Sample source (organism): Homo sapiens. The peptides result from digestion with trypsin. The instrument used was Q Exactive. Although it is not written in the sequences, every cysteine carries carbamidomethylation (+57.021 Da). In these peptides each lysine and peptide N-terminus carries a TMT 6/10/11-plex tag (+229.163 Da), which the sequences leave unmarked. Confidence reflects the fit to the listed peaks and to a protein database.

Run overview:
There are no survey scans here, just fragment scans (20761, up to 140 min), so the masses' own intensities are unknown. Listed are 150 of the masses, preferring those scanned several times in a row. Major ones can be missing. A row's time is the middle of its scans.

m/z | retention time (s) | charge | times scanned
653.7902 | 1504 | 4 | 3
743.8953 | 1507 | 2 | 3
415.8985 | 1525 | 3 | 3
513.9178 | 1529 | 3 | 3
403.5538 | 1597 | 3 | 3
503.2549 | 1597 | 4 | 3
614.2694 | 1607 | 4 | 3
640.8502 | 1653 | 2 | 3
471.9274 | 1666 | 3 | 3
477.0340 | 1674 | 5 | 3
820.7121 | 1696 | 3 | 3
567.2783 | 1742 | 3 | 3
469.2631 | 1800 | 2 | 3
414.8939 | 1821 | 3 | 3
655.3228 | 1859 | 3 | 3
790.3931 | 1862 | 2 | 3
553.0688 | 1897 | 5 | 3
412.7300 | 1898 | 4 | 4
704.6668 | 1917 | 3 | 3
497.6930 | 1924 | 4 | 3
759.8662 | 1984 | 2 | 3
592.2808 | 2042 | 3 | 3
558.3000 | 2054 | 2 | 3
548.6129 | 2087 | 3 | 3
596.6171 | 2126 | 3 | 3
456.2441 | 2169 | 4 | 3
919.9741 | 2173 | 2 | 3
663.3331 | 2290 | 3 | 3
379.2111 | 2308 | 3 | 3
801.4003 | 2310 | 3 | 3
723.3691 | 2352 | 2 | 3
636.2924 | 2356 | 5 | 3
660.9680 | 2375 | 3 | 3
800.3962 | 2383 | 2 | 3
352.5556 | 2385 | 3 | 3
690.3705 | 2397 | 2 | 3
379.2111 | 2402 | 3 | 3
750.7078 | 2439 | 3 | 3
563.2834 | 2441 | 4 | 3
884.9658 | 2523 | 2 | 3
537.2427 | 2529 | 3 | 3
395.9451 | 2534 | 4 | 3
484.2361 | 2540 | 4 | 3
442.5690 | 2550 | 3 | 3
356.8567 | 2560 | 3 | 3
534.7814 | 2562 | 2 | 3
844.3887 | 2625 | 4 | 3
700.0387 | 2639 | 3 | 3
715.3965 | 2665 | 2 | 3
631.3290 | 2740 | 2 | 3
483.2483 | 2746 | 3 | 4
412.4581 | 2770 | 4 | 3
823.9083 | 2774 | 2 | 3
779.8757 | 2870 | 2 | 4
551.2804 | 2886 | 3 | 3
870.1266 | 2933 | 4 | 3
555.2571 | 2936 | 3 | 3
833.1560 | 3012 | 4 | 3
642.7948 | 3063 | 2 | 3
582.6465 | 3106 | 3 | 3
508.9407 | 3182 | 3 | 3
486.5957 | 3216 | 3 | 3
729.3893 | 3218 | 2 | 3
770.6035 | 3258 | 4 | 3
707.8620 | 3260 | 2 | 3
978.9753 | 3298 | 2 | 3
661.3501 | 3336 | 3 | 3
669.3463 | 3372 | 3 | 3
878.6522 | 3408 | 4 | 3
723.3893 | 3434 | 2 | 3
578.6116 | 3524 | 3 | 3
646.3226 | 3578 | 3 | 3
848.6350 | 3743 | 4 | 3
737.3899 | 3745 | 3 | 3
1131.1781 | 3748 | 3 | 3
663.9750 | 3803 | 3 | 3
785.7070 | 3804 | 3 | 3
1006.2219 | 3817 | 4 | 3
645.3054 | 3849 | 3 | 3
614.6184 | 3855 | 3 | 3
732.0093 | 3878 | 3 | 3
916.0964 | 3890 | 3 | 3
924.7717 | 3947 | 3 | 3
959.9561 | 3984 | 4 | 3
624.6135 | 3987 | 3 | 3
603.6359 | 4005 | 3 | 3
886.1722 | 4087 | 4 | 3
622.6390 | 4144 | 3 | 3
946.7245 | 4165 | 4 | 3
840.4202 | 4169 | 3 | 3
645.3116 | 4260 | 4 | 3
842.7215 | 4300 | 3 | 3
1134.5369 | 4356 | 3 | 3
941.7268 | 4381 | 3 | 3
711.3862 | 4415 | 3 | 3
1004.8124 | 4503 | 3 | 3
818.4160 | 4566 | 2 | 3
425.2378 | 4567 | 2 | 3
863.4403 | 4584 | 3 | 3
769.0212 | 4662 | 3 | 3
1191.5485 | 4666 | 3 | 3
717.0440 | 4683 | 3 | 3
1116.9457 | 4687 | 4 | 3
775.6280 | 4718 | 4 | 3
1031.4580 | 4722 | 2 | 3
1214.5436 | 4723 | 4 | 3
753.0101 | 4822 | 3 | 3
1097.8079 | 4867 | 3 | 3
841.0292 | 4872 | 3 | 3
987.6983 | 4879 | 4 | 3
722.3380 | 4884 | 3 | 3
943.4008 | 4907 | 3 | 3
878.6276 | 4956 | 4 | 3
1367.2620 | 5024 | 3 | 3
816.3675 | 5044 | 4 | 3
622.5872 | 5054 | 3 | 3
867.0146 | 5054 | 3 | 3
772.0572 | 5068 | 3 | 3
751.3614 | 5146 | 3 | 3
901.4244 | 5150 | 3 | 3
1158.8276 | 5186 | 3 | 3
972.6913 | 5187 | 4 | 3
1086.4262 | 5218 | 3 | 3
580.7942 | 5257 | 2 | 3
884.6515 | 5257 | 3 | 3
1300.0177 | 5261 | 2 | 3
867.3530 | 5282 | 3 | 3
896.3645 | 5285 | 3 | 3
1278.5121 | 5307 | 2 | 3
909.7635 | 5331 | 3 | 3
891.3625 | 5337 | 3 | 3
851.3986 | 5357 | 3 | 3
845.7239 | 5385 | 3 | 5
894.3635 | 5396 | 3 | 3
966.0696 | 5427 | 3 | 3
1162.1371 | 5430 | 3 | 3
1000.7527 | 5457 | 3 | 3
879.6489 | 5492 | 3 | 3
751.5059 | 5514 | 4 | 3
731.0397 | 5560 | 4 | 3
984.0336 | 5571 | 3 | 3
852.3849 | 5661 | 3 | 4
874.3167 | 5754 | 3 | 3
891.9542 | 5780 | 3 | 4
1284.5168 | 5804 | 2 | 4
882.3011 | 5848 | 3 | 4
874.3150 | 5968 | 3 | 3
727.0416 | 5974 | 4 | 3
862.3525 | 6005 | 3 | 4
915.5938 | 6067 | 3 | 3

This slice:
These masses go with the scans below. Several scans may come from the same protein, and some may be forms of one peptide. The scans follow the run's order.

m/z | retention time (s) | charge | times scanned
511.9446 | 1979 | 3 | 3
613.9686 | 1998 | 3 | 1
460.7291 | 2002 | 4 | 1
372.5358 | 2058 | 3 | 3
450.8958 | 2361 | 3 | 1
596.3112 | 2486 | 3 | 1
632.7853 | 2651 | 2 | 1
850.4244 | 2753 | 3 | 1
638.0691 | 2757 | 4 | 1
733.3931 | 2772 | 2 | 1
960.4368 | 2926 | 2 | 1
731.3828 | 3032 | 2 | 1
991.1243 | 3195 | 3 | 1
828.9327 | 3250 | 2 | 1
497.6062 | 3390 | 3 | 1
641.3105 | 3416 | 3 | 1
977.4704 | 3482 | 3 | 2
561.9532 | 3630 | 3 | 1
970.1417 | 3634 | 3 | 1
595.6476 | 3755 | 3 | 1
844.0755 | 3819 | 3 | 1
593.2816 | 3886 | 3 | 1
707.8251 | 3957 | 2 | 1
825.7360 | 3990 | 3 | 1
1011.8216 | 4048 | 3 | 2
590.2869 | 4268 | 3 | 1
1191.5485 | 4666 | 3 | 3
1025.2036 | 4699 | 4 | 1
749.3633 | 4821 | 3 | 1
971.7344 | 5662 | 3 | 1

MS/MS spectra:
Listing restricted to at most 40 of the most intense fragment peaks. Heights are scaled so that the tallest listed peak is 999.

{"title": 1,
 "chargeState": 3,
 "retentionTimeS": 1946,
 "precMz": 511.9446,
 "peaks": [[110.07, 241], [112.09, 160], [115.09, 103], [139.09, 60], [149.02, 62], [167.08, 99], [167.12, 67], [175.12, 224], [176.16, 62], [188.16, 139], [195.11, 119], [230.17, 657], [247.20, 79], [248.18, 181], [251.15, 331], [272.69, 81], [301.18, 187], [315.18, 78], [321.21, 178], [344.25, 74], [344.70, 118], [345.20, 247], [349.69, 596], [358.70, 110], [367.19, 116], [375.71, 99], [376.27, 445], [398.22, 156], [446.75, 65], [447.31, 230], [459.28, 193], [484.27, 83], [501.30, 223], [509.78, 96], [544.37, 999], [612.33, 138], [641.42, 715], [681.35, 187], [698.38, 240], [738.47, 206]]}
Candidates, best first:
#1 DRQS[+79.9663]PPPAK: 99%
Peak assignments:
- y3, 544.37
- y4, 641.42
- whole tag, 230.17
- b4-H3PO4^2, 349.69
- y1, 376.27
- b2^2, 251.15
- b1, 345.20
- b4-H3PO4, 698.38
- y2, 447.31
- b2, 501.30
- y5, 738.47
- y4^2, 321.21
- R-NH3 immonium, 112.09
- b5-H3PO4^2, 398.22
- b3-NH3, 612.33
- internal PP, 195.11
- b2-NH3, 484.27
- y3^2, 272.69
- b3^2, 315.18
- internal PP-CO, 167.12
- b6-H3PO4^2, 446.75

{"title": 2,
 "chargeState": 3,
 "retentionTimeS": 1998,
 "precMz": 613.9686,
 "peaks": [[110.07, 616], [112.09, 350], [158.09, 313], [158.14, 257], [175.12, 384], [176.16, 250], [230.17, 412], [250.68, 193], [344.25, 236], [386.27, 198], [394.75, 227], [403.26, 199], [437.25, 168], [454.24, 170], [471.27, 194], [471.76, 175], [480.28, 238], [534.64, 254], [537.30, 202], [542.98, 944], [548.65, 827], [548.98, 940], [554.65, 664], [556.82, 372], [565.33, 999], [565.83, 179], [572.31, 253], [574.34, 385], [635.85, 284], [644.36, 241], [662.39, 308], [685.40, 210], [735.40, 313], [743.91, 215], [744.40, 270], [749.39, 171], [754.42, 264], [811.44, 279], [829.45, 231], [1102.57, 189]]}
Candidates, best first:
#1 RRPGHGS[+79.9663]LTNIS[+79.9663]R: 99%
Peak assignments:
- H immonium, 110.07
- whole tag, 230.17
- y1, 175.12
- R-NH3 immonium, 112.09
- y1-NH3, 158.09
- y5-H3PO4, 572.31
- b10-H3PO4^2, 644.36
- b7-H3PO4^2, 480.28
- y6-H3PO4, 685.40
- b1, 386.27
- y4-H3PO4, 471.27
- b6-NH3^2, 437.25

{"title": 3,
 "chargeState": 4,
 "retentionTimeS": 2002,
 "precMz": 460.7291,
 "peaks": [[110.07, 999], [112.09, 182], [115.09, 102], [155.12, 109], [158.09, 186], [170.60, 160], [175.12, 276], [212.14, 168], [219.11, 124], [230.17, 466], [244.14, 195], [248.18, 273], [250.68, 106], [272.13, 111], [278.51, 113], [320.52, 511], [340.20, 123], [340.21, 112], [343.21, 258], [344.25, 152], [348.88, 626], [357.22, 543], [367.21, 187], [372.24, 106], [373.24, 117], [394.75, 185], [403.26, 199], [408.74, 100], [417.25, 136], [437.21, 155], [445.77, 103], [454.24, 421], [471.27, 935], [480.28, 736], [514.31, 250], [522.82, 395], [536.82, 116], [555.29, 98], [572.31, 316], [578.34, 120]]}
Candidates, best first:
#1 RRPGHGS[+79.9663]LTNIS[+79.9663]R: 99%
Peak assignments:
- H immonium, 110.07
- y4-H3PO4, 471.27
- b7-H3PO4^2, 480.28
- y3-H3PO4, 357.22
- whole tag, 230.17
- y5-H3PO4, 572.31
- y1, 175.12
- y6-H3PO4^2, 343.21
- y2-H3PO4, 244.14
- y1-NH3, 158.09
- R-NH3 immonium, 112.09
- b5^2, 417.25
- b8-H3PO4^2, 536.82
- b5^3, 278.51
- b4-NH3^2, 340.21
- b6^2, 445.77
- b5-NH3^2, 408.74

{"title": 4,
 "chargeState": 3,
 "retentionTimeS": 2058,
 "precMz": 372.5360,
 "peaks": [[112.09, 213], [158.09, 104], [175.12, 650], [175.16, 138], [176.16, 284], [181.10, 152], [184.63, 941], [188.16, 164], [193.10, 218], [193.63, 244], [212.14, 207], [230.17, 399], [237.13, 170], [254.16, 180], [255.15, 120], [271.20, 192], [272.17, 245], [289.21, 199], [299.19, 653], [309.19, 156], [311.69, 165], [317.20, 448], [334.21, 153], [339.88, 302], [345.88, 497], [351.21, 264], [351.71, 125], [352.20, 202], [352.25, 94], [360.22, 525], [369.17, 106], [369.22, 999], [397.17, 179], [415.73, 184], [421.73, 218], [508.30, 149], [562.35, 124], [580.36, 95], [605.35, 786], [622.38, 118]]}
Candidates, best first:
#1 S[+79.9663]PPRPPR: 99%
Peak assignments:
- y3, 369.22
- y5-NH3, 605.35
- y1, 175.12
- y6^2, 360.22
- whole tag, 230.17
- precursor-H3PO4^3, 339.88
- y3-H2O, 351.21
- y2, 272.17
- R-NH3 immonium, 112.09
- y3-NH3, 352.20
- y2-H2O, 254.16
- b1, 397.17
- y5^2, 311.69
- y4-NH3, 508.30
- y6-NH3^2, 351.71
- y2-NH3, 255.15
- y5, 622.38
- a1, 369.17
- y1-NH3, 158.09

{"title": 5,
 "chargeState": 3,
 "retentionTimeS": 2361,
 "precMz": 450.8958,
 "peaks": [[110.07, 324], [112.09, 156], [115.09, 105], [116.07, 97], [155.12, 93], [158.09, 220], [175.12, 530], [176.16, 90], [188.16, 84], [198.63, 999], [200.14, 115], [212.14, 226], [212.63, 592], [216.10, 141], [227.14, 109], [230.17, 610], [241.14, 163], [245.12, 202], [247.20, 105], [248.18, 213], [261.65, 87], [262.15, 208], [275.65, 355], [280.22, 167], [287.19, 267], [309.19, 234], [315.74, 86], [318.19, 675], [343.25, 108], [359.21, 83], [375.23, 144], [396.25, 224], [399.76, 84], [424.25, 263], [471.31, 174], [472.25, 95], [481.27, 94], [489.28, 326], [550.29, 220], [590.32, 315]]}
Candidates, best first:
#1 GHGS[+79.9663]LTNISR: 99%
Peak assignments:
- whole tag, 230.17
- b2^2, 212.63
- y1, 175.12
- b4-H3PO4^2, 275.65
- y4, 489.28
- H immonium, 110.07
- y5, 590.32
- b1, 287.19
- b2, 424.25
- a2, 396.25
- b4-H3PO4, 550.29
- y1-NH3, 158.09
- y2, 262.15
- y2-NH3, 245.12
- b3^2, 241.14
- R-NH3 immonium, 112.09
- y3, 375.23
- internal TN, 216.10
- y4-NH3, 472.25
- b3, 481.27

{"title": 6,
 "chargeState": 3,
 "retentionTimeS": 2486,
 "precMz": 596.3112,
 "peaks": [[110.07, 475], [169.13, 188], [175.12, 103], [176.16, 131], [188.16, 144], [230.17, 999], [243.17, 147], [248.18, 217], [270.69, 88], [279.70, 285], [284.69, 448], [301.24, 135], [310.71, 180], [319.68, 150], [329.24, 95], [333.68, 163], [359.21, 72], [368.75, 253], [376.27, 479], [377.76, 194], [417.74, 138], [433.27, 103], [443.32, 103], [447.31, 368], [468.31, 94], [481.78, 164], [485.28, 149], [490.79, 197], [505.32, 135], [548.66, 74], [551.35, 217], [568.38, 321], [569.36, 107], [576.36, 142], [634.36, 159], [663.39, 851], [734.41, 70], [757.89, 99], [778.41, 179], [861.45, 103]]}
Candidates, best first:
#1 VRT[+79.9663]PVM[+15.9949]NSEAK with an M+1 precursor: 65%
#2 something else: 35%
Peak assignments:
- whole tag, 230.17
- y4, 663.39
- y1, 376.27
- b3-H3PO4^2, 284.69
- y2, 447.31
- b3-H3PO4, 568.38
- b3^2, 333.68
- b2^2, 243.17
- y3, 576.36
- a1, 301.24
- b1, 329.24
- b2-NH3, 468.31

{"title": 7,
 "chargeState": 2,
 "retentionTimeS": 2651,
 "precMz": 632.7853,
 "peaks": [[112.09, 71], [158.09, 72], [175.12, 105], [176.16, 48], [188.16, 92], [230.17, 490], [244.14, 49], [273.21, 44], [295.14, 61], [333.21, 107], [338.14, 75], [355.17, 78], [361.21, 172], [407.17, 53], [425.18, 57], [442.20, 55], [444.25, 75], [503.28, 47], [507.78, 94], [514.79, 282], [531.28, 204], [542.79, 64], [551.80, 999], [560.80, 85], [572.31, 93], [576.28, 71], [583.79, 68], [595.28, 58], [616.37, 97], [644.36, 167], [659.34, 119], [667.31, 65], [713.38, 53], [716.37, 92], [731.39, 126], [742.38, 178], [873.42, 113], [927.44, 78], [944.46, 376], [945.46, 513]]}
Candidates, best first:
#1 MM[+15.9949]SLSQS[+79.9663]R: 75%
#2 MM[+15.9949]SLS[+79.9663]QSR: 10%
Peak assignments for the leading candidate:
- whole tag, 230.17
- b3-CH4SO, 531.28
- b1, 361.21
- b4-CH4SO, 644.36
- b5-CH4SO, 731.39
- y6-H3PO4, 659.34
- a1, 333.21
- y1, 175.12
- y5-H3PO4, 572.31
- b2-CH4SO, 444.25
- y1-NH3, 158.09
- R-NH3 immonium, 112.09
- precursor-H3PO4^2, 583.79
- b3, 595.28
- y2-H3PO4, 244.14

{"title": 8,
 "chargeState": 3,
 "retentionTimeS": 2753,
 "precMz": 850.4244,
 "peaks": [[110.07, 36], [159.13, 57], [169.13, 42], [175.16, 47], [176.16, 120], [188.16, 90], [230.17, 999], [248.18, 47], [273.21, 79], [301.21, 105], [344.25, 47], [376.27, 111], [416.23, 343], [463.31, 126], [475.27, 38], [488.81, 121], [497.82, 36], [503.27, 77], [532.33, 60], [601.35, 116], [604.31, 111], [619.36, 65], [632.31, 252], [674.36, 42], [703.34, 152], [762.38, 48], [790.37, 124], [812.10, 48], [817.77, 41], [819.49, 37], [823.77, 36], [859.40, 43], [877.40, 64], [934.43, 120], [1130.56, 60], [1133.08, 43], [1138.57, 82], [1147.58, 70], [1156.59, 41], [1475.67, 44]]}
Candidates, best first:
#1 ADSEASSGPVTEDKSS[+79.9663]SK: 75%
#2 ADSEASSGPVTEDKS[+79.9663]SSK: 20%
Peak assignments for the leading candidate:
- whole tag, 230.17
- b2, 416.23
- b4, 632.31
- b5, 703.34
- y2, 463.31
- b6, 790.37
- y5-H3PO4^2, 488.81
- b8, 934.43
- a4, 604.31
- y1, 376.27
- b1, 301.21
- a1, 273.21
- b3, 503.27
- y4-H3PO4, 619.36
- b7, 877.40
- b10, 1130.56
- y3-H3PO4, 532.33
- a6, 762.38
- b13, 1475.67
- b7-H2O, 859.40
- precursor-H3PO4^3, 817.77
- a3, 475.27

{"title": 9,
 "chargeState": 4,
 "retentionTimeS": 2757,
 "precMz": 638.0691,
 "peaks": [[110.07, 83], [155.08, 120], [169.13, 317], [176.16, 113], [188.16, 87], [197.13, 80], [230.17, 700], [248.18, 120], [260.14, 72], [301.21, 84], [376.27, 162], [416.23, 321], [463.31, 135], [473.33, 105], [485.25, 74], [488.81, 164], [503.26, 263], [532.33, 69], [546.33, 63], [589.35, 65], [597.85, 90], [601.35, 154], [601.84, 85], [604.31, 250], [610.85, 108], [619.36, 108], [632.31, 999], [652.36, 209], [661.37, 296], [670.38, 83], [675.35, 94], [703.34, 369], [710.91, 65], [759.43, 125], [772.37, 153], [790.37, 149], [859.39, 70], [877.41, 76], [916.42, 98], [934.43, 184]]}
Candidates, best first:
#1 ADSEASSGPVTEDKSS[+79.9663]SK: 75%
#2 ADSEASSGPVTEDKS[+79.9663]SSK: 20%
Peak assignments for the leading candidate:
- b4, 632.31
- whole tag, 230.17
- b5, 703.34
- b2, 416.23
- internal PV-CO, 169.13
- y8-H3PO4^2, 661.37
- b3, 503.26
- a4, 604.31
- b8, 934.43
- y5-H3PO4^2, 488.81
- y1, 376.27
- b6-H2O, 772.37
- b6, 790.37
- y2, 463.31
- y10-H3PO4^2, 759.43
- internal GP, 155.08
- y4-H3PO4, 619.36
- y7-H3PO4^2, 610.85
- b8-H2O, 916.42
- a5, 675.35
- b1, 301.21
- internal PV, 197.13
- b7, 877.41
- b3-H2O, 485.25
- b7-H2O, 859.39
- y3-H3PO4, 532.33
- y9-H3PO4^2, 710.91
- y6-H3PO4^2, 546.33

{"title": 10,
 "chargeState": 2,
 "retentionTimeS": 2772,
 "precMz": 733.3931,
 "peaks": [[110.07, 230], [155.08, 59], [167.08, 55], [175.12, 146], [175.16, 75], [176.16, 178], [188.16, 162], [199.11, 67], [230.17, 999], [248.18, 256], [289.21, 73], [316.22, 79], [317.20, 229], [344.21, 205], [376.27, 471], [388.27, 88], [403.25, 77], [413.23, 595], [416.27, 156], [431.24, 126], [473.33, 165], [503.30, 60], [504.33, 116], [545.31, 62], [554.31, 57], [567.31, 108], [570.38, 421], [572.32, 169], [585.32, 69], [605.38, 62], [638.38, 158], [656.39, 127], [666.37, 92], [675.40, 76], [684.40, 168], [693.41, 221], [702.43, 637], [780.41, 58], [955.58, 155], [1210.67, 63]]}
Candidates, best first:
#1 NS[+79.9663]PGVPTGAK: 99%
Peak assignments:
- whole tag, 230.17
- y5, 702.43
- b2-H3PO4, 413.23
- y1, 376.27
- b1, 344.21
- precursor-H3PO4^2, 684.40
- y8, 955.58
- y3, 504.33
- b4-H3PO4, 567.31
- b5-H3PO4, 666.37
- a1, 316.22
- y4, 605.38

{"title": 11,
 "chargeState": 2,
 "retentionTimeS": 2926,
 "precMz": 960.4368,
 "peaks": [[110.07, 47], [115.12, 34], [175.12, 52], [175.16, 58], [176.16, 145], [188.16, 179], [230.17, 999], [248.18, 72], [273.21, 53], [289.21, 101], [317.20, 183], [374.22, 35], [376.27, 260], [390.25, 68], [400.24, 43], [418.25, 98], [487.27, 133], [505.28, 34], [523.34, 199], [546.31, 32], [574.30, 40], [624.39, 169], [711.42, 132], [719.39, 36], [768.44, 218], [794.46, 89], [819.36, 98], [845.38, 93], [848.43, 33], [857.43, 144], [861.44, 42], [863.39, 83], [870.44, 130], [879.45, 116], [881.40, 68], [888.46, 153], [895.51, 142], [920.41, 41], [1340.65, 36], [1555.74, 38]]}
Candidates, best first:
#1 STSSSSDT[+79.9663]M[+15.9949]STFK: 60%
#2 STSS[+79.9663]SSDTM[+15.9949]STFK: 15%
#3 STSSSS[+79.9663]DTM[+15.9949]STFK: 10%
#4 STSSS[+79.9663]SDTM[+15.9949]STFK: 5%
Peak assignments for the leading candidate:
- whole tag, 230.17
- y1, 376.27
- y2, 523.34
- b1, 317.20
- y3, 624.39
- b3-H2O, 487.27
- y4, 711.42
- a1, 289.21
- b2, 418.25
- y5-CH4SO, 794.46
- b7-H2O, 863.39
- a2, 390.25
- b7, 881.40
- b2-H2O, 400.24
- b4-H2O, 574.30
- b3, 505.28

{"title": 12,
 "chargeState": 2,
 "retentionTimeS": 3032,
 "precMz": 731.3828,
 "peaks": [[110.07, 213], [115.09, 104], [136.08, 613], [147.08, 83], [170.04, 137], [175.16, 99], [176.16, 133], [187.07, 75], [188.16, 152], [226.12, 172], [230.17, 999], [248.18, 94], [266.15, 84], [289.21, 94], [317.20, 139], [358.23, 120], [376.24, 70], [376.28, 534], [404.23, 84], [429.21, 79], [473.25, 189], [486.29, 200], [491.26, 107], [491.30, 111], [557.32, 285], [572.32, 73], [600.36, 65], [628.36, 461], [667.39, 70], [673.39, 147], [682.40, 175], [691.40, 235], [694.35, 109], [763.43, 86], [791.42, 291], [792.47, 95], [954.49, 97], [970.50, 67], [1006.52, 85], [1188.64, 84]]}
Candidates, best first:
#1 SSS[+79.9663]VTSIDK: 75%
#2 SSSVT[+79.9663]SIDK: 10%
#3 SSSVTS[+79.9663]IDK: 10%
Peak assignments for the leading candidate:
- whole tag, 230.17
- y1, 376.28
- b3-H3PO4, 473.25
- precursor-H3PO4^2, 682.40
- b1, 317.20
- y2, 491.30
- y5, 792.47
- a1, 289.21
- b2, 404.23
- b4-H3PO4, 572.32
- a2, 376.24

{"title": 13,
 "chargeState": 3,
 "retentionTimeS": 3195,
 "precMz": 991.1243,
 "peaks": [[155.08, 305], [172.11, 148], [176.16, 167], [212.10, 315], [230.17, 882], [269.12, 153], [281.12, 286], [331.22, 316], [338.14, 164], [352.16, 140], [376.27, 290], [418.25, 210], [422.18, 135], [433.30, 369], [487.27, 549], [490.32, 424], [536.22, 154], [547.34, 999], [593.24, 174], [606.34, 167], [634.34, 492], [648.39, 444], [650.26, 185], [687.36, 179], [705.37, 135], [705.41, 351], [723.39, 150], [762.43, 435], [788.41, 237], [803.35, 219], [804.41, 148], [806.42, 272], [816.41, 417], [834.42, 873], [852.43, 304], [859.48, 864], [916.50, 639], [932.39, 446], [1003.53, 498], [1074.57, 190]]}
Candidates, best first:
#1 TSS[+79.9663]FAEPGGGGGGGGGGPGGSASGPGGTGGGK: 95%
#2 TS[+79.9663]SFAEPGGGGGGGGGGPGGSASGPGGTGGGK: 5%
Peak assignments for the leading candidate:
- y4, 547.34
- whole tag, 230.17
- b6-H3PO4, 834.42
- y8, 859.48
- y9, 916.50
- b3-H3PO4, 487.27
- y10, 1003.53
- b4-H3PO4, 634.34
- b6, 932.39
- y5, 648.39
- y7, 762.43
- y3, 490.32
- y2, 433.30
- y6, 705.41
- b1, 331.22
- internal PGG, 212.10
- internal PG, 155.08
- y1, 376.27
- b5, 803.35
- b2, 418.25
- y11, 1074.57
- internal PGGG, 269.12
- b5-H3PO4, 705.37

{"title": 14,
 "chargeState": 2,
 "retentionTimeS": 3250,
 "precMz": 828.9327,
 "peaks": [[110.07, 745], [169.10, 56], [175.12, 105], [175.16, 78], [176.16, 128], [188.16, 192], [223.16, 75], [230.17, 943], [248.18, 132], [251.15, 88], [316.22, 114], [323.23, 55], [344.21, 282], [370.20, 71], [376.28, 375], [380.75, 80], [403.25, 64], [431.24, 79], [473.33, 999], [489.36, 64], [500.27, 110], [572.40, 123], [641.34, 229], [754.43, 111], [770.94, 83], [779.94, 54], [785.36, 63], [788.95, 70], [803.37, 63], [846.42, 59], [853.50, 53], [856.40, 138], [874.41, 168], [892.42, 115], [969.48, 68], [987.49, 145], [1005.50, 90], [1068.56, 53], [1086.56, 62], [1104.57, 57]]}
Candidates, best first:
#1 NSS[+79.9663]SESAIVPK: 60%
#2 NSSSES[+79.9663]AIVPK: 20%
#3 NSSS[+79.9663]ESAIVPK: 15%
Peak assignments for the leading candidate:
- y2, 473.33
- whole tag, 230.17
- y1, 376.28
- b1, 344.21
- b7-H3PO4, 874.41
- b8-H3PO4, 987.49
- y3, 572.40
- a1, 316.22
- b3-H3PO4, 500.27
- b2, 431.24
- a2, 403.25
- b6-H3PO4, 803.37
- b9-H3PO4, 1086.56
- precursor-H3PO4^2, 779.94

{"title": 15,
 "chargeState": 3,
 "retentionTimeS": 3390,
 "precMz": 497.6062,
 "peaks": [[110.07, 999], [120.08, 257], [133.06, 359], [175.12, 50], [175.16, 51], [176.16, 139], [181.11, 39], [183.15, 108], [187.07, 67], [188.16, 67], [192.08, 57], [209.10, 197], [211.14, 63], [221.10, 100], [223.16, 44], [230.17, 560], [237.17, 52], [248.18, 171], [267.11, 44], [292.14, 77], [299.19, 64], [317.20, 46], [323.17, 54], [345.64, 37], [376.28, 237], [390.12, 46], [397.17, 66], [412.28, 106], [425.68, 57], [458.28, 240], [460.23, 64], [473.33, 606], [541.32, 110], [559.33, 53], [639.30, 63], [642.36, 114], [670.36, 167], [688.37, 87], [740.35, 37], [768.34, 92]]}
Candidates, best first:
#1 S[+79.9663]IEEHLPK: 99%
Peak assignments:
- H immonium, 110.07
- y2, 473.33
- whole tag, 230.17
- y1, 376.28
- b4-H3PO4, 670.36
- b3-H3PO4, 541.32
- internal LP-CO, 183.15
- b2-H3PO4, 412.28
- b4, 768.34
- b1, 397.17
- b3, 639.30
- internal LP, 211.14
- y2^2, 237.17
- internal EH, 267.11
- a4, 740.35

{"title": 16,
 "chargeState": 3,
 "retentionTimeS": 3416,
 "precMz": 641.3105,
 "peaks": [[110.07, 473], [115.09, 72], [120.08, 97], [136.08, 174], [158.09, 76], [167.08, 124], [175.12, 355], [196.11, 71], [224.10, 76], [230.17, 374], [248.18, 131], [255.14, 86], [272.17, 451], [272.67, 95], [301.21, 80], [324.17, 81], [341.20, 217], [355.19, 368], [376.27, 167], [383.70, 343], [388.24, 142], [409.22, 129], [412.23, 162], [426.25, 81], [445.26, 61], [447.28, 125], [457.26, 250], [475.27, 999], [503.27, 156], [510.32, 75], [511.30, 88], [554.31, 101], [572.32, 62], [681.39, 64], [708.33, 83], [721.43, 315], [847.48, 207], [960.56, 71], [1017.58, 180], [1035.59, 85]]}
Candidates, best first:
#1 ASSPHGLGS[+79.9663]PLVAS[+79.9663]PR: 99%
Peak assignments:
- b3, 475.27
- H immonium, 110.07
- y2, 272.17
- whole tag, 230.17
- b5^2, 355.19
- y1, 175.12
- b6^2, 383.70
- y7-H3PO4, 721.43
- b3-H2O, 457.26
- y3-H3PO4, 341.20
- y4-H3PO4, 412.23
- b9-H3PO4^2, 503.27
- b2, 388.24
- a3, 447.28
- b4-H2O, 554.31
- y5-H3PO4, 511.30
- y2-NH3, 255.14
- b1, 301.21
- y1-NH3, 158.09
- b4, 572.32

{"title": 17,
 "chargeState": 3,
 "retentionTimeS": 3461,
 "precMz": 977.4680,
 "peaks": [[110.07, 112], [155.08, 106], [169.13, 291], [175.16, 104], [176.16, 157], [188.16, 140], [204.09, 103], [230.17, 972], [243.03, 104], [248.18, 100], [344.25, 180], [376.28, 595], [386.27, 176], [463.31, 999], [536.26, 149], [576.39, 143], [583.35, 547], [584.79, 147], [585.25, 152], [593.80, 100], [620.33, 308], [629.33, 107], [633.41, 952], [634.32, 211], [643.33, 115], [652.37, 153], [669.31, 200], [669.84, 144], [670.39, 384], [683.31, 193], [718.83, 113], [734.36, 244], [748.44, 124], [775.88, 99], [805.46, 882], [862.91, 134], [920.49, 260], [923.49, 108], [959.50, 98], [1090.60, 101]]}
Candidates, best first:
#1 RQSS[+79.9663]PSCGPVAETSSIGNGDGISK with an M+1 precursor: 55%
#2 RQS[+79.9663]SPSCGPVAETSSIGNGDGISK with an M+1 precursor: 35%
#3 RQSSPS[+79.9663]CGPVAETSSIGNGDGISK with an M+1 precursor: 10%
Peak assignments for the leading candidate:
- y2, 463.31
- whole tag, 230.17
- y4, 633.41
- y6, 805.46
- y1, 376.28
- b3-H2O, 583.35
- b4-H3PO4, 670.39
- b12-H3PO4^2, 734.36
- b10-H3PO4^2, 634.32
- b10^2, 683.31
- b1, 386.27
- b8^2, 585.25
- b8-H3PO4^2, 536.26
- b9-H3PO4^2, 584.79
- b11-H3PO4^2, 669.84
- y3, 576.39
- y5, 748.44
- b11^2, 718.83
- internal GP, 155.08
- y8-NH3, 959.50

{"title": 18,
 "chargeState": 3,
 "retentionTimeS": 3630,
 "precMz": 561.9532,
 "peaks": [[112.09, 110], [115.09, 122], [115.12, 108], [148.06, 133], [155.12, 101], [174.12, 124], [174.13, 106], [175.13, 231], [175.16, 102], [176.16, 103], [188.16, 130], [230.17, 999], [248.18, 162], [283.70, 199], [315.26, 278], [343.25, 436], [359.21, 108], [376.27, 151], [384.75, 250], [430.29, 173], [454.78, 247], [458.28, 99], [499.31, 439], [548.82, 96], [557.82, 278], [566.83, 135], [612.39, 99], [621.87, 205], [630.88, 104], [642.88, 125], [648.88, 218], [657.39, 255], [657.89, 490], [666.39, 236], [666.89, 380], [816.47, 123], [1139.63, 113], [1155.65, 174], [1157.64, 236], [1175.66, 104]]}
Candidates, best first: unidentified

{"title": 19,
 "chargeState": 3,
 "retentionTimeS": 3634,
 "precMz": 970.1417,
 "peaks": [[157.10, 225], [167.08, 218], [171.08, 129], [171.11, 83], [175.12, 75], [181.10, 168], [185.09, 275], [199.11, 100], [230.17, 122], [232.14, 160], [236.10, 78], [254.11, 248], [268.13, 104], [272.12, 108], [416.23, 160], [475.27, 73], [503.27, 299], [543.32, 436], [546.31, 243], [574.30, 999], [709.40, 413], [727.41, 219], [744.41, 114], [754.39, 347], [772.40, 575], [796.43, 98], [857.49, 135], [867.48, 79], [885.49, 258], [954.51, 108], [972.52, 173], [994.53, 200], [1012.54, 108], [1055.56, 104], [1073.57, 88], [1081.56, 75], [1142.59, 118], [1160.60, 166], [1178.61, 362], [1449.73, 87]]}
Candidates, best first:
#1 LPECNENSESFLWSTASPSPTLGR: 85%
#2 something else: 15%
Peak assignments:
- y5, 543.32
- y7-H2O, 709.40
- internal SPS-H2O, 254.11
- y7, 727.41
- y2, 232.14
- whole tag, 230.17
- internal SPS, 272.12
- y11-H2O, 1055.56
- y8-H2O, 796.43
- y11, 1073.57
- y1, 175.12

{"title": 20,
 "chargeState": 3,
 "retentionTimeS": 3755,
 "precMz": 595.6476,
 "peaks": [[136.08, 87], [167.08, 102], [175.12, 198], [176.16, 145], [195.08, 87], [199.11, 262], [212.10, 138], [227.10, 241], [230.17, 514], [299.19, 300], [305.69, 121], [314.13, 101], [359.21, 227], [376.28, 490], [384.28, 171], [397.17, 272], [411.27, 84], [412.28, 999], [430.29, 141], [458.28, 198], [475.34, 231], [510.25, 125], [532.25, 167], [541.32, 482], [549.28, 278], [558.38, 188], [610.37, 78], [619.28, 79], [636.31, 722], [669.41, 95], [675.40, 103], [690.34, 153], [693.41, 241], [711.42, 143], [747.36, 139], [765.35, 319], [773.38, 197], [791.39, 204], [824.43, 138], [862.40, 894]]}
Candidates, best first:
#1 EVT[+79.9663]PEGLQM[+15.9949]VK: 99%
Peak assignments:
- whole tag, 230.17
- y1, 376.28
- b3-H3PO4, 541.32
- y2, 475.34
- b1, 359.21
- b2, 458.28
- y3-CH4SO, 558.38
- a2, 430.29
- b6-H3PO4, 824.43

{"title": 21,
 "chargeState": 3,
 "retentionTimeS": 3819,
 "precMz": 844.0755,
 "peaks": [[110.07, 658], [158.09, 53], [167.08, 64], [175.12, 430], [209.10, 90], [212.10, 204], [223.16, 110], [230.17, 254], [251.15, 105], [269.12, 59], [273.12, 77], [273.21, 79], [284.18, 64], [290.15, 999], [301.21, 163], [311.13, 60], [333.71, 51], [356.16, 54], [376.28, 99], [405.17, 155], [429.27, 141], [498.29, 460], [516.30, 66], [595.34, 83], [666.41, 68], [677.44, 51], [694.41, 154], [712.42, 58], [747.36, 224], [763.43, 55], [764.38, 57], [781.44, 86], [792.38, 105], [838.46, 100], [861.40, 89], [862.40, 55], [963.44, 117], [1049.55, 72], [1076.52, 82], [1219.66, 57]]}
Candidates, best first:
#1 AQSPVSGPNVAHLT[+79.9663]DGATLN[+0.9840]DR: 90%
Peak assignments:
- y2, 290.15
- H immonium, 110.07
- b3-H2O, 498.29
- y1, 175.12
- whole tag, 230.17
- y7, 747.36
- internal PN, 212.10
- b1, 301.21
- y3, 405.17
- b5-H2O, 694.41
- b2, 429.27
- internal HL-CO, 223.16
- internal HL, 251.15
- b7-H2O, 838.46
- internal AH, 209.10
- b6-H2O, 781.44
- b4-H2O, 595.34
- a1, 273.21
- y2-NH3, 273.12
- b9-H2O, 1049.55
- b3, 516.30
- internal GPN, 269.12
- b5, 712.42
- b11-H2O, 1219.66
- y8, 862.40
- internal SGPN, 356.16
- y1-NH3, 158.09

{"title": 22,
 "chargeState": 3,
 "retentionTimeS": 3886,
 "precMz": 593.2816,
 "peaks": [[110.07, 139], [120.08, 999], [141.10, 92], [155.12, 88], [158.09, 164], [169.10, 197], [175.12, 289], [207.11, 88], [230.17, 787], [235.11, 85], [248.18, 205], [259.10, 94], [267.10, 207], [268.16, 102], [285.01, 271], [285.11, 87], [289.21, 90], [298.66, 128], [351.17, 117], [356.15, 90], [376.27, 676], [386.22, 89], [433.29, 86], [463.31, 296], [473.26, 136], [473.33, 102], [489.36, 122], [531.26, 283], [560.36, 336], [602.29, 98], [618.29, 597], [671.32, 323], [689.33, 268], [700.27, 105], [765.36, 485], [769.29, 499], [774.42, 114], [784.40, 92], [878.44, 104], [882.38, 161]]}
Candidates, best first:
#1 SS[+79.9663]SESLIFSGNQGR: 55%
#2 S[+79.9663]SSESLIFSGNQGR: 25%
#3 SSS[+79.9663]ESLIFSGNQGR: 15%
Peak assignments for the leading candidate:
- F immonium, 120.08
- whole tag, 230.17
- y6, 618.29
- b5-H2O, 769.29
- y7, 765.36
- y1, 175.12
- y5, 531.26
- b5-H3PO4, 689.33
- y1-NH3, 158.09
- b6-H2O, 882.38
- b3-H3PO4, 473.26
- b4, 700.27
- y8, 878.44
- b4-H3PO4, 602.29
- internal SGN, 259.10
- a1, 289.21
- b2-H3PO4, 386.22
- internal FS-CO, 207.11
- internal FS, 235.11

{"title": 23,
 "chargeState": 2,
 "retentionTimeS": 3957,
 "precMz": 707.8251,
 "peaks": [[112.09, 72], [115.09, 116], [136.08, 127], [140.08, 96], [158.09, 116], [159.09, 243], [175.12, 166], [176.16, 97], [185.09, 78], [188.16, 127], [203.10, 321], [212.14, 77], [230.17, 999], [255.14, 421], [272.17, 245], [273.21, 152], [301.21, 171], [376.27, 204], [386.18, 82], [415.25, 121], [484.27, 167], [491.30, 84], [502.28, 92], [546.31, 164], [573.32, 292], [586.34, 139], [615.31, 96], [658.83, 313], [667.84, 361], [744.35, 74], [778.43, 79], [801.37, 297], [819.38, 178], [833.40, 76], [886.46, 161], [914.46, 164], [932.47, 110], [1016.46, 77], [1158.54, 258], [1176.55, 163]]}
Candidates, best first:
#1 ANS[+79.9663]MEGLMPR: 99%
Peak assignments:
- whole tag, 230.17
- y2-NH3, 255.14
- precursor-H3PO4^2, 658.83
- b6-H3PO4, 801.37
- y5, 573.32
- y2, 272.17
- b1, 301.21
- b3-H3PO4, 484.27
- y1, 175.12
- b7-H3PO4, 914.46
- a1, 273.21
- b2, 415.25
- y1-NH3, 158.09
- b4-H3PO4, 615.31
- y3-NH3, 386.18
- y9-H3PO4, 1016.46
- y7, 833.40
- b5-H3PO4, 744.35
- R-NH3 immonium, 112.09

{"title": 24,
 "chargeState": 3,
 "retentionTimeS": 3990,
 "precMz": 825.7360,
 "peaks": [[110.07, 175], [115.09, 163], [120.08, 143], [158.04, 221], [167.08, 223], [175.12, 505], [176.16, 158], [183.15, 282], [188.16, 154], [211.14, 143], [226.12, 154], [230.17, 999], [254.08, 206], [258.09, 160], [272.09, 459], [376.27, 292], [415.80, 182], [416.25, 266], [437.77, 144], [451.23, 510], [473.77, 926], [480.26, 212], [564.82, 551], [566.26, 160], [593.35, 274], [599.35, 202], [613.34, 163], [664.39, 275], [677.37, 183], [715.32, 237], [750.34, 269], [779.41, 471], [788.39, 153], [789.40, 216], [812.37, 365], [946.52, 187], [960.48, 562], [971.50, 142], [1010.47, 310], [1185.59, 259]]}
Candidates, best first:
#1 EKDDLS[+79.9663]PQPLM[+15.9949]TDFER: 99%
Peak assignments:
- whole tag, 230.17
- b4^2, 473.77
- y8-CH4SO, 960.48
- b6-H3PO4^2, 564.82
- y3, 451.23
- y1, 175.12
- y6-CH4SO, 750.34
- b3^2, 416.25
- y10-CH4SO, 1185.59
- b4, 946.52
- b8-H3PO4^2, 677.37
- b7-H3PO4^2, 613.34
- y4, 566.26
- y3^2, 226.12
- F immonium, 120.08

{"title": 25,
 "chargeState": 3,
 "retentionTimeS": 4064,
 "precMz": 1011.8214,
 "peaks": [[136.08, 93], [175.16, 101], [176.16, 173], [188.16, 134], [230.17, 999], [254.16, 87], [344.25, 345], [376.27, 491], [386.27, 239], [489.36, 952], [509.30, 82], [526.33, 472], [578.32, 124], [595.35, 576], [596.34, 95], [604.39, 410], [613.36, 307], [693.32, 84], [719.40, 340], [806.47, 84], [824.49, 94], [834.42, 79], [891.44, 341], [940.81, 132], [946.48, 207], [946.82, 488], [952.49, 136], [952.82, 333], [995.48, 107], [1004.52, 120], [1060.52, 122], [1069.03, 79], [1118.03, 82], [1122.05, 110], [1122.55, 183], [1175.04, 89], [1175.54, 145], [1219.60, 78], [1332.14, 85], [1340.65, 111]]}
Candidates, best first:
#1 RGT[+79.9663]S[+79.9663]PRPPEGGLGYSQLGDDDLK: 35%
#2 RGTS[+79.9663]PRPPEGGLGYS[+79.9663]QLGDDDLK: 30%
#3 RGTS[+79.9663]PRPPEGGLGY[+79.9663]SQLGDDDLK: 10%
#4 RGT[+79.9663]SPRPPEGGLGYS[+79.9663]QLGDDDLK: 5%
#5 something else: 20%
Peak assignments for the leading candidate:
- whole tag, 230.17
- y2, 489.36
- y1, 376.27
- b3-H3PO4, 526.33
- y3, 604.39
- b1, 386.27
- b6-H3PO4, 946.48
- Y immonium, 136.08
- b4-H3PO4, 693.32

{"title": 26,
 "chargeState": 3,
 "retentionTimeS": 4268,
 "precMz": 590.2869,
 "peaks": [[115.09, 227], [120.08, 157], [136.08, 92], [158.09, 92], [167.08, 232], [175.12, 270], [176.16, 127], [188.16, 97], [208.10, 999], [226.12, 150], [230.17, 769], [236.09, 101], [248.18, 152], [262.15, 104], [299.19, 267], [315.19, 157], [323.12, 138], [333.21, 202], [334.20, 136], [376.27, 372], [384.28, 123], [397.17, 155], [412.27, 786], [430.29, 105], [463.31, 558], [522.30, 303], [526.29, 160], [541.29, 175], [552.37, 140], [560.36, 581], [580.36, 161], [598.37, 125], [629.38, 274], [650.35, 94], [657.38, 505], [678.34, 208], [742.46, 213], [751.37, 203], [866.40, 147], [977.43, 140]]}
Candidates, best first:
#1 S[+79.9663]LPAPQDNDFLSR: 99%
Peak assignments:
- b2-H3PO4, 412.27
- whole tag, 230.17
- y4, 522.30
- y1, 175.12
- b4, 678.34
- y6, 751.37
- b4-H3PO4, 580.36
- F immonium, 120.08
- b1, 397.17
- y7, 866.40
- y8-NH3, 977.43
- y2, 262.15
- a4, 650.35
- y1-NH3, 158.09

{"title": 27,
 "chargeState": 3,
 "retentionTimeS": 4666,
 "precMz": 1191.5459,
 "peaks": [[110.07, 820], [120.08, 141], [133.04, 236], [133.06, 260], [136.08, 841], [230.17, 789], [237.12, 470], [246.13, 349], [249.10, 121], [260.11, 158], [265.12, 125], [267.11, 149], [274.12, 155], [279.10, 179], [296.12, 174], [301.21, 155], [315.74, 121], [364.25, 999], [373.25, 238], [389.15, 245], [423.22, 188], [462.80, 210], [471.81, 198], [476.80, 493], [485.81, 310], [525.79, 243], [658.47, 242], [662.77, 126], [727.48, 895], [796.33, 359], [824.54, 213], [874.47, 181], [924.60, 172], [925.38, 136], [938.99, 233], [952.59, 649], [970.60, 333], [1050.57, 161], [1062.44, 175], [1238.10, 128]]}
Candidates, best first:
#1 AKS[+79.9663]PQPPVEEEDEHFDDTVVCLDTYN: 90%
Peak assignments:
- b3-H3PO4^2, 364.25
- b3-H3PO4, 727.48
- Y immonium, 136.08
- H immonium, 110.07
- whole tag, 230.17
- b5-H3PO4, 952.59
- b5-H3PO4^2, 476.80
- internal TY-CO, 237.12
- internal CL-CO, 246.13
- y1, 133.06
- internal CLD, 389.15
- b5^2, 525.79
- b2, 658.47
- C(cam) immonium, 133.04
- b13-H3PO4^2, 938.99
- b4-H3PO4, 824.54
- internal PPVE, 423.22
- b12-H3PO4^2, 874.47
- y2-NH3, 279.10
- y2, 296.12
- b5, 1050.57
- internal VC, 260.11
- internal CL, 274.12
- b1, 301.21
- internal EH, 267.11
- F immonium, 120.08
- internal TY, 265.12
- internal EH-H2O, 249.10

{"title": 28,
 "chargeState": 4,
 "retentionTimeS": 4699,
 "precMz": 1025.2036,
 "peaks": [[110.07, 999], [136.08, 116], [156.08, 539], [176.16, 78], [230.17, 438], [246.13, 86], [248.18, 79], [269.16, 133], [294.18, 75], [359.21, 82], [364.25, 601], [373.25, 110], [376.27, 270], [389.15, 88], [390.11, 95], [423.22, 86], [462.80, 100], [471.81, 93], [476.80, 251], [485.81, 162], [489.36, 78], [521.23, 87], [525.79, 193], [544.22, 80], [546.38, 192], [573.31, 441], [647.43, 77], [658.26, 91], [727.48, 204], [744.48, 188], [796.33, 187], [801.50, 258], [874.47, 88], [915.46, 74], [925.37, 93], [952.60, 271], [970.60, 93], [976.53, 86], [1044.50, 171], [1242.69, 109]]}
Candidates, best first:
#1 AKS[+79.9663]PQPPVEEEDEHFDDTVVCLDTYNCDLH: 60%
#2 something else: 40%
Peak assignments:
- H immonium, 110.07
- b3-H3PO4^2, 364.25
- y1, 156.08
- whole tag, 230.17
- b5-H3PO4, 952.60
- b5-H3PO4^2, 476.80
- b3-H3PO4, 727.48
- b5^2, 525.79
- y2, 269.16
- Y immonium, 136.08
- internal NCD, 390.11
- y5, 658.26
- internal CLD, 389.15
- b12-H3PO4^2, 874.47
- internal PPVE, 423.22
- y4, 544.22
- internal PPV, 294.18

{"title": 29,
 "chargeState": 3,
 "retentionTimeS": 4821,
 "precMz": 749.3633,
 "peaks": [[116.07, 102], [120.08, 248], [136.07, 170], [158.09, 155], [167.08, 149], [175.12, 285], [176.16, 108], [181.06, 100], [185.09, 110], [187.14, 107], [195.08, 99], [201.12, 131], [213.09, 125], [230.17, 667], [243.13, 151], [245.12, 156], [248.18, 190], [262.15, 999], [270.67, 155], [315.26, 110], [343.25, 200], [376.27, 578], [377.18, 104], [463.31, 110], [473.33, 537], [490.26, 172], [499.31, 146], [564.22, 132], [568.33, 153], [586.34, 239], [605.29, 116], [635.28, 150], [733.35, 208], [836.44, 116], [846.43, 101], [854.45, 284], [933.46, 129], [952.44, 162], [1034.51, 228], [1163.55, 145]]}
Candidates, best first:
#1 LSS[+79.9663]SQGTIETSLQDIDSR: 40%
#2 LS[+79.9663]SSQGTIETSLQDIDSR: 30%
#3 LSSS[+79.9663]QGTIETSLQDIDSR: 25%
Peak assignments for the leading candidate:
- y2, 262.15
- whole tag, 230.17
- y1, 175.12
- b4-H3PO4, 586.34
- y9, 1034.51
- y6, 733.35
- b1, 343.25
- y4, 490.26
- y2-NH3, 245.12
- y1-NH3, 158.09
- internal IE, 243.13
- y17^3, 635.28
- b3-H3PO4, 499.31
- y10, 1163.55
- internal SL, 201.12
- y8, 933.46
- y5, 605.29
- a1, 315.26
- y3, 377.18
- y7, 846.43

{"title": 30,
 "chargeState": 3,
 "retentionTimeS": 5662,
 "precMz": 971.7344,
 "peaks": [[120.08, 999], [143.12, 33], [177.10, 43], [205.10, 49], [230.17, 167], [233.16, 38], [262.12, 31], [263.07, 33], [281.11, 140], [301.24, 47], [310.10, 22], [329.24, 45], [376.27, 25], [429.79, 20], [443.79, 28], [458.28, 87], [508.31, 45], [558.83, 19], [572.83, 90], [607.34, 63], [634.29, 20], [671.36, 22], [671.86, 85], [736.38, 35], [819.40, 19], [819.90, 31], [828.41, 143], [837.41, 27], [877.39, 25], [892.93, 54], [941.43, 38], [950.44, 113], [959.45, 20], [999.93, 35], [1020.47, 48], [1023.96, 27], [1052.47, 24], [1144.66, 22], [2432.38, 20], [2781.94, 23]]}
Candidates, best first: no peptide assigned

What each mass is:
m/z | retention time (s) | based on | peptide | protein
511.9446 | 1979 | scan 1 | DRQS[+79.9663]PPPAK | ZC3H18
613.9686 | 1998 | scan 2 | RRPGHGS[+79.9663]LTNIS[+79.9663]R | SRGAP1
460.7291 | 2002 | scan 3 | RRPGHGS[+79.9663]LTNIS[+79.9663]R | SRGAP1
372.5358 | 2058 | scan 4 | S[+79.9663]PPRPPR | CDK11A (or a close relative)
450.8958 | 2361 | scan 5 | GHGS[+79.9663]LTNISR | SRGAP1
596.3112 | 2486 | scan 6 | VRT[+79.9663]PVM[+15.9949]NSEAK with an M+1 precursor (uncertain) | WDR43, if the peptide is right
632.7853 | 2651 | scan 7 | MM[+15.9949]SLSQS[+79.9663]R (site uncertain) | RIPK2
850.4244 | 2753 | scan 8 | ADSEASSGPVTEDKSS[+79.9663]SK (site uncertain) | SRGAP1
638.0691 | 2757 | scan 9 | ADSEASSGPVTEDKSS[+79.9663]SK (site uncertain) | SRGAP1
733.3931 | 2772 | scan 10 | NS[+79.9663]PGVPTGAK | GOLGA2
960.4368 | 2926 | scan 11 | STSSSSDT[+79.9663]M[+15.9949]STFK (site uncertain) | SRGAP1
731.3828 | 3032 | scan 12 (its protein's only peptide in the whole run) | SSS[+79.9663]VTSIDK (site uncertain) | STXBP5 (rests on one peptide)
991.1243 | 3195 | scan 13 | TSS[+79.9663]FAEPGGGGGGGGGGPGGSASGPGGTGGGK (site uncertain) | GSK3A
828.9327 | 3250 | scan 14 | NSS[+79.9663]SESAIVPK (site uncertain) | VPS13D
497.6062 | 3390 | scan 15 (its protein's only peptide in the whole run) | S[+79.9663]IEEHLPK | DISP1 (rests on one peptide)
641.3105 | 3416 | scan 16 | ASSPHGLGS[+79.9663]PLVAS[+79.9663]PR | TNS4
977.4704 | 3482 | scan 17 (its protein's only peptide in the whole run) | RQSS[+79.9663]PSCGPVAETSSIGNGDGISK with an M+1 precursor (site uncertain) | MAP4K5 (rests on one peptide)
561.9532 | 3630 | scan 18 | unknown | -
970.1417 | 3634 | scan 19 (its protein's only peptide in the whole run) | LPECNENSESFLWSTASPSPTLGR | PTPRQ (rests on one peptide)
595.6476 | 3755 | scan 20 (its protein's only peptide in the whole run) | EVT[+79.9663]PEGLQM[+15.9949]VK | PAICS (rests on one peptide)
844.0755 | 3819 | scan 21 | AQSPVSGPNVAHLT[+79.9663]DGATLN[+0.9840]DR | VPS13D
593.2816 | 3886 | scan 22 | SS[+79.9663]SESLIFSGNQGR (site uncertain) | TNS4
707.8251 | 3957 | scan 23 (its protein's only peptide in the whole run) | ANS[+79.9663]MEGLMPR | ADCY6 (rests on one peptide)
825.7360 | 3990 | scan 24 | EKDDLS[+79.9663]PQPLM[+15.9949]TDFER | VPS13D
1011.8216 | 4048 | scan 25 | RGT[+79.9663]S[+79.9663]PRPPEGGLGYSQLGDDDLK (site uncertain) | CDK11A (or a close relative)
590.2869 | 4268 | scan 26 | S[+79.9663]LPAPQDNDFLSR | RIPK2
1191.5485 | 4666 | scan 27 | AKS[+79.9663]PQPPVEEEDEHFDDTVVCLDTYN | HNRNPU
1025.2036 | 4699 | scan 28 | AKS[+79.9663]PQPPVEEEDEHFDDTVVCLDTYNCDLH (uncertain) | HNRNPU, if the peptide is right
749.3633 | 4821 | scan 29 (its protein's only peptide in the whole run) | LSS[+79.9663]SQGTIETSLQDIDSR (site uncertain) | TBK1 (rests on one peptide)
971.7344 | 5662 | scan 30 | unknown | -

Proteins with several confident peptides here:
- Scans 2, 3, 5, 8, 9 and 11: 4 peptides of SLIT-ROBO Rho GTPase-activating protein 1 (SRGAP1, Q7Z6B7). These scans cover residues 814-831, 911-923 and 1027-1039 of its 1085 residues.
- Scans 4 and 25: 2 peptides of Cyclin-dependent kinase 11A (CDK11A, Q9UQ88). These scans cover residues 222-228 and 737-759 of its 783 residues. Each could also come from a close relative.
- Scans 7 and 26: 2 peptides of Receptor-interacting serine/threonine-protein kinase 2 (RIPK2, O43353). These scans cover residues 172-179 and 363-375 of its 540 residues.
- Scans 14, 21 and 24: 3 peptides of Intermembrane lipid transfer protein VPS13D (VPS13D, Q5THJ4). These scans cover residues 1040-1061, 1133-1148 and 2433-2443 of its 4388 residues.
- Scans 16 and 22: 2 peptides of Tensin-4 (TNS4, Q8IZW8). These scans cover residues 196-209 and 240-255 of its 715 residues.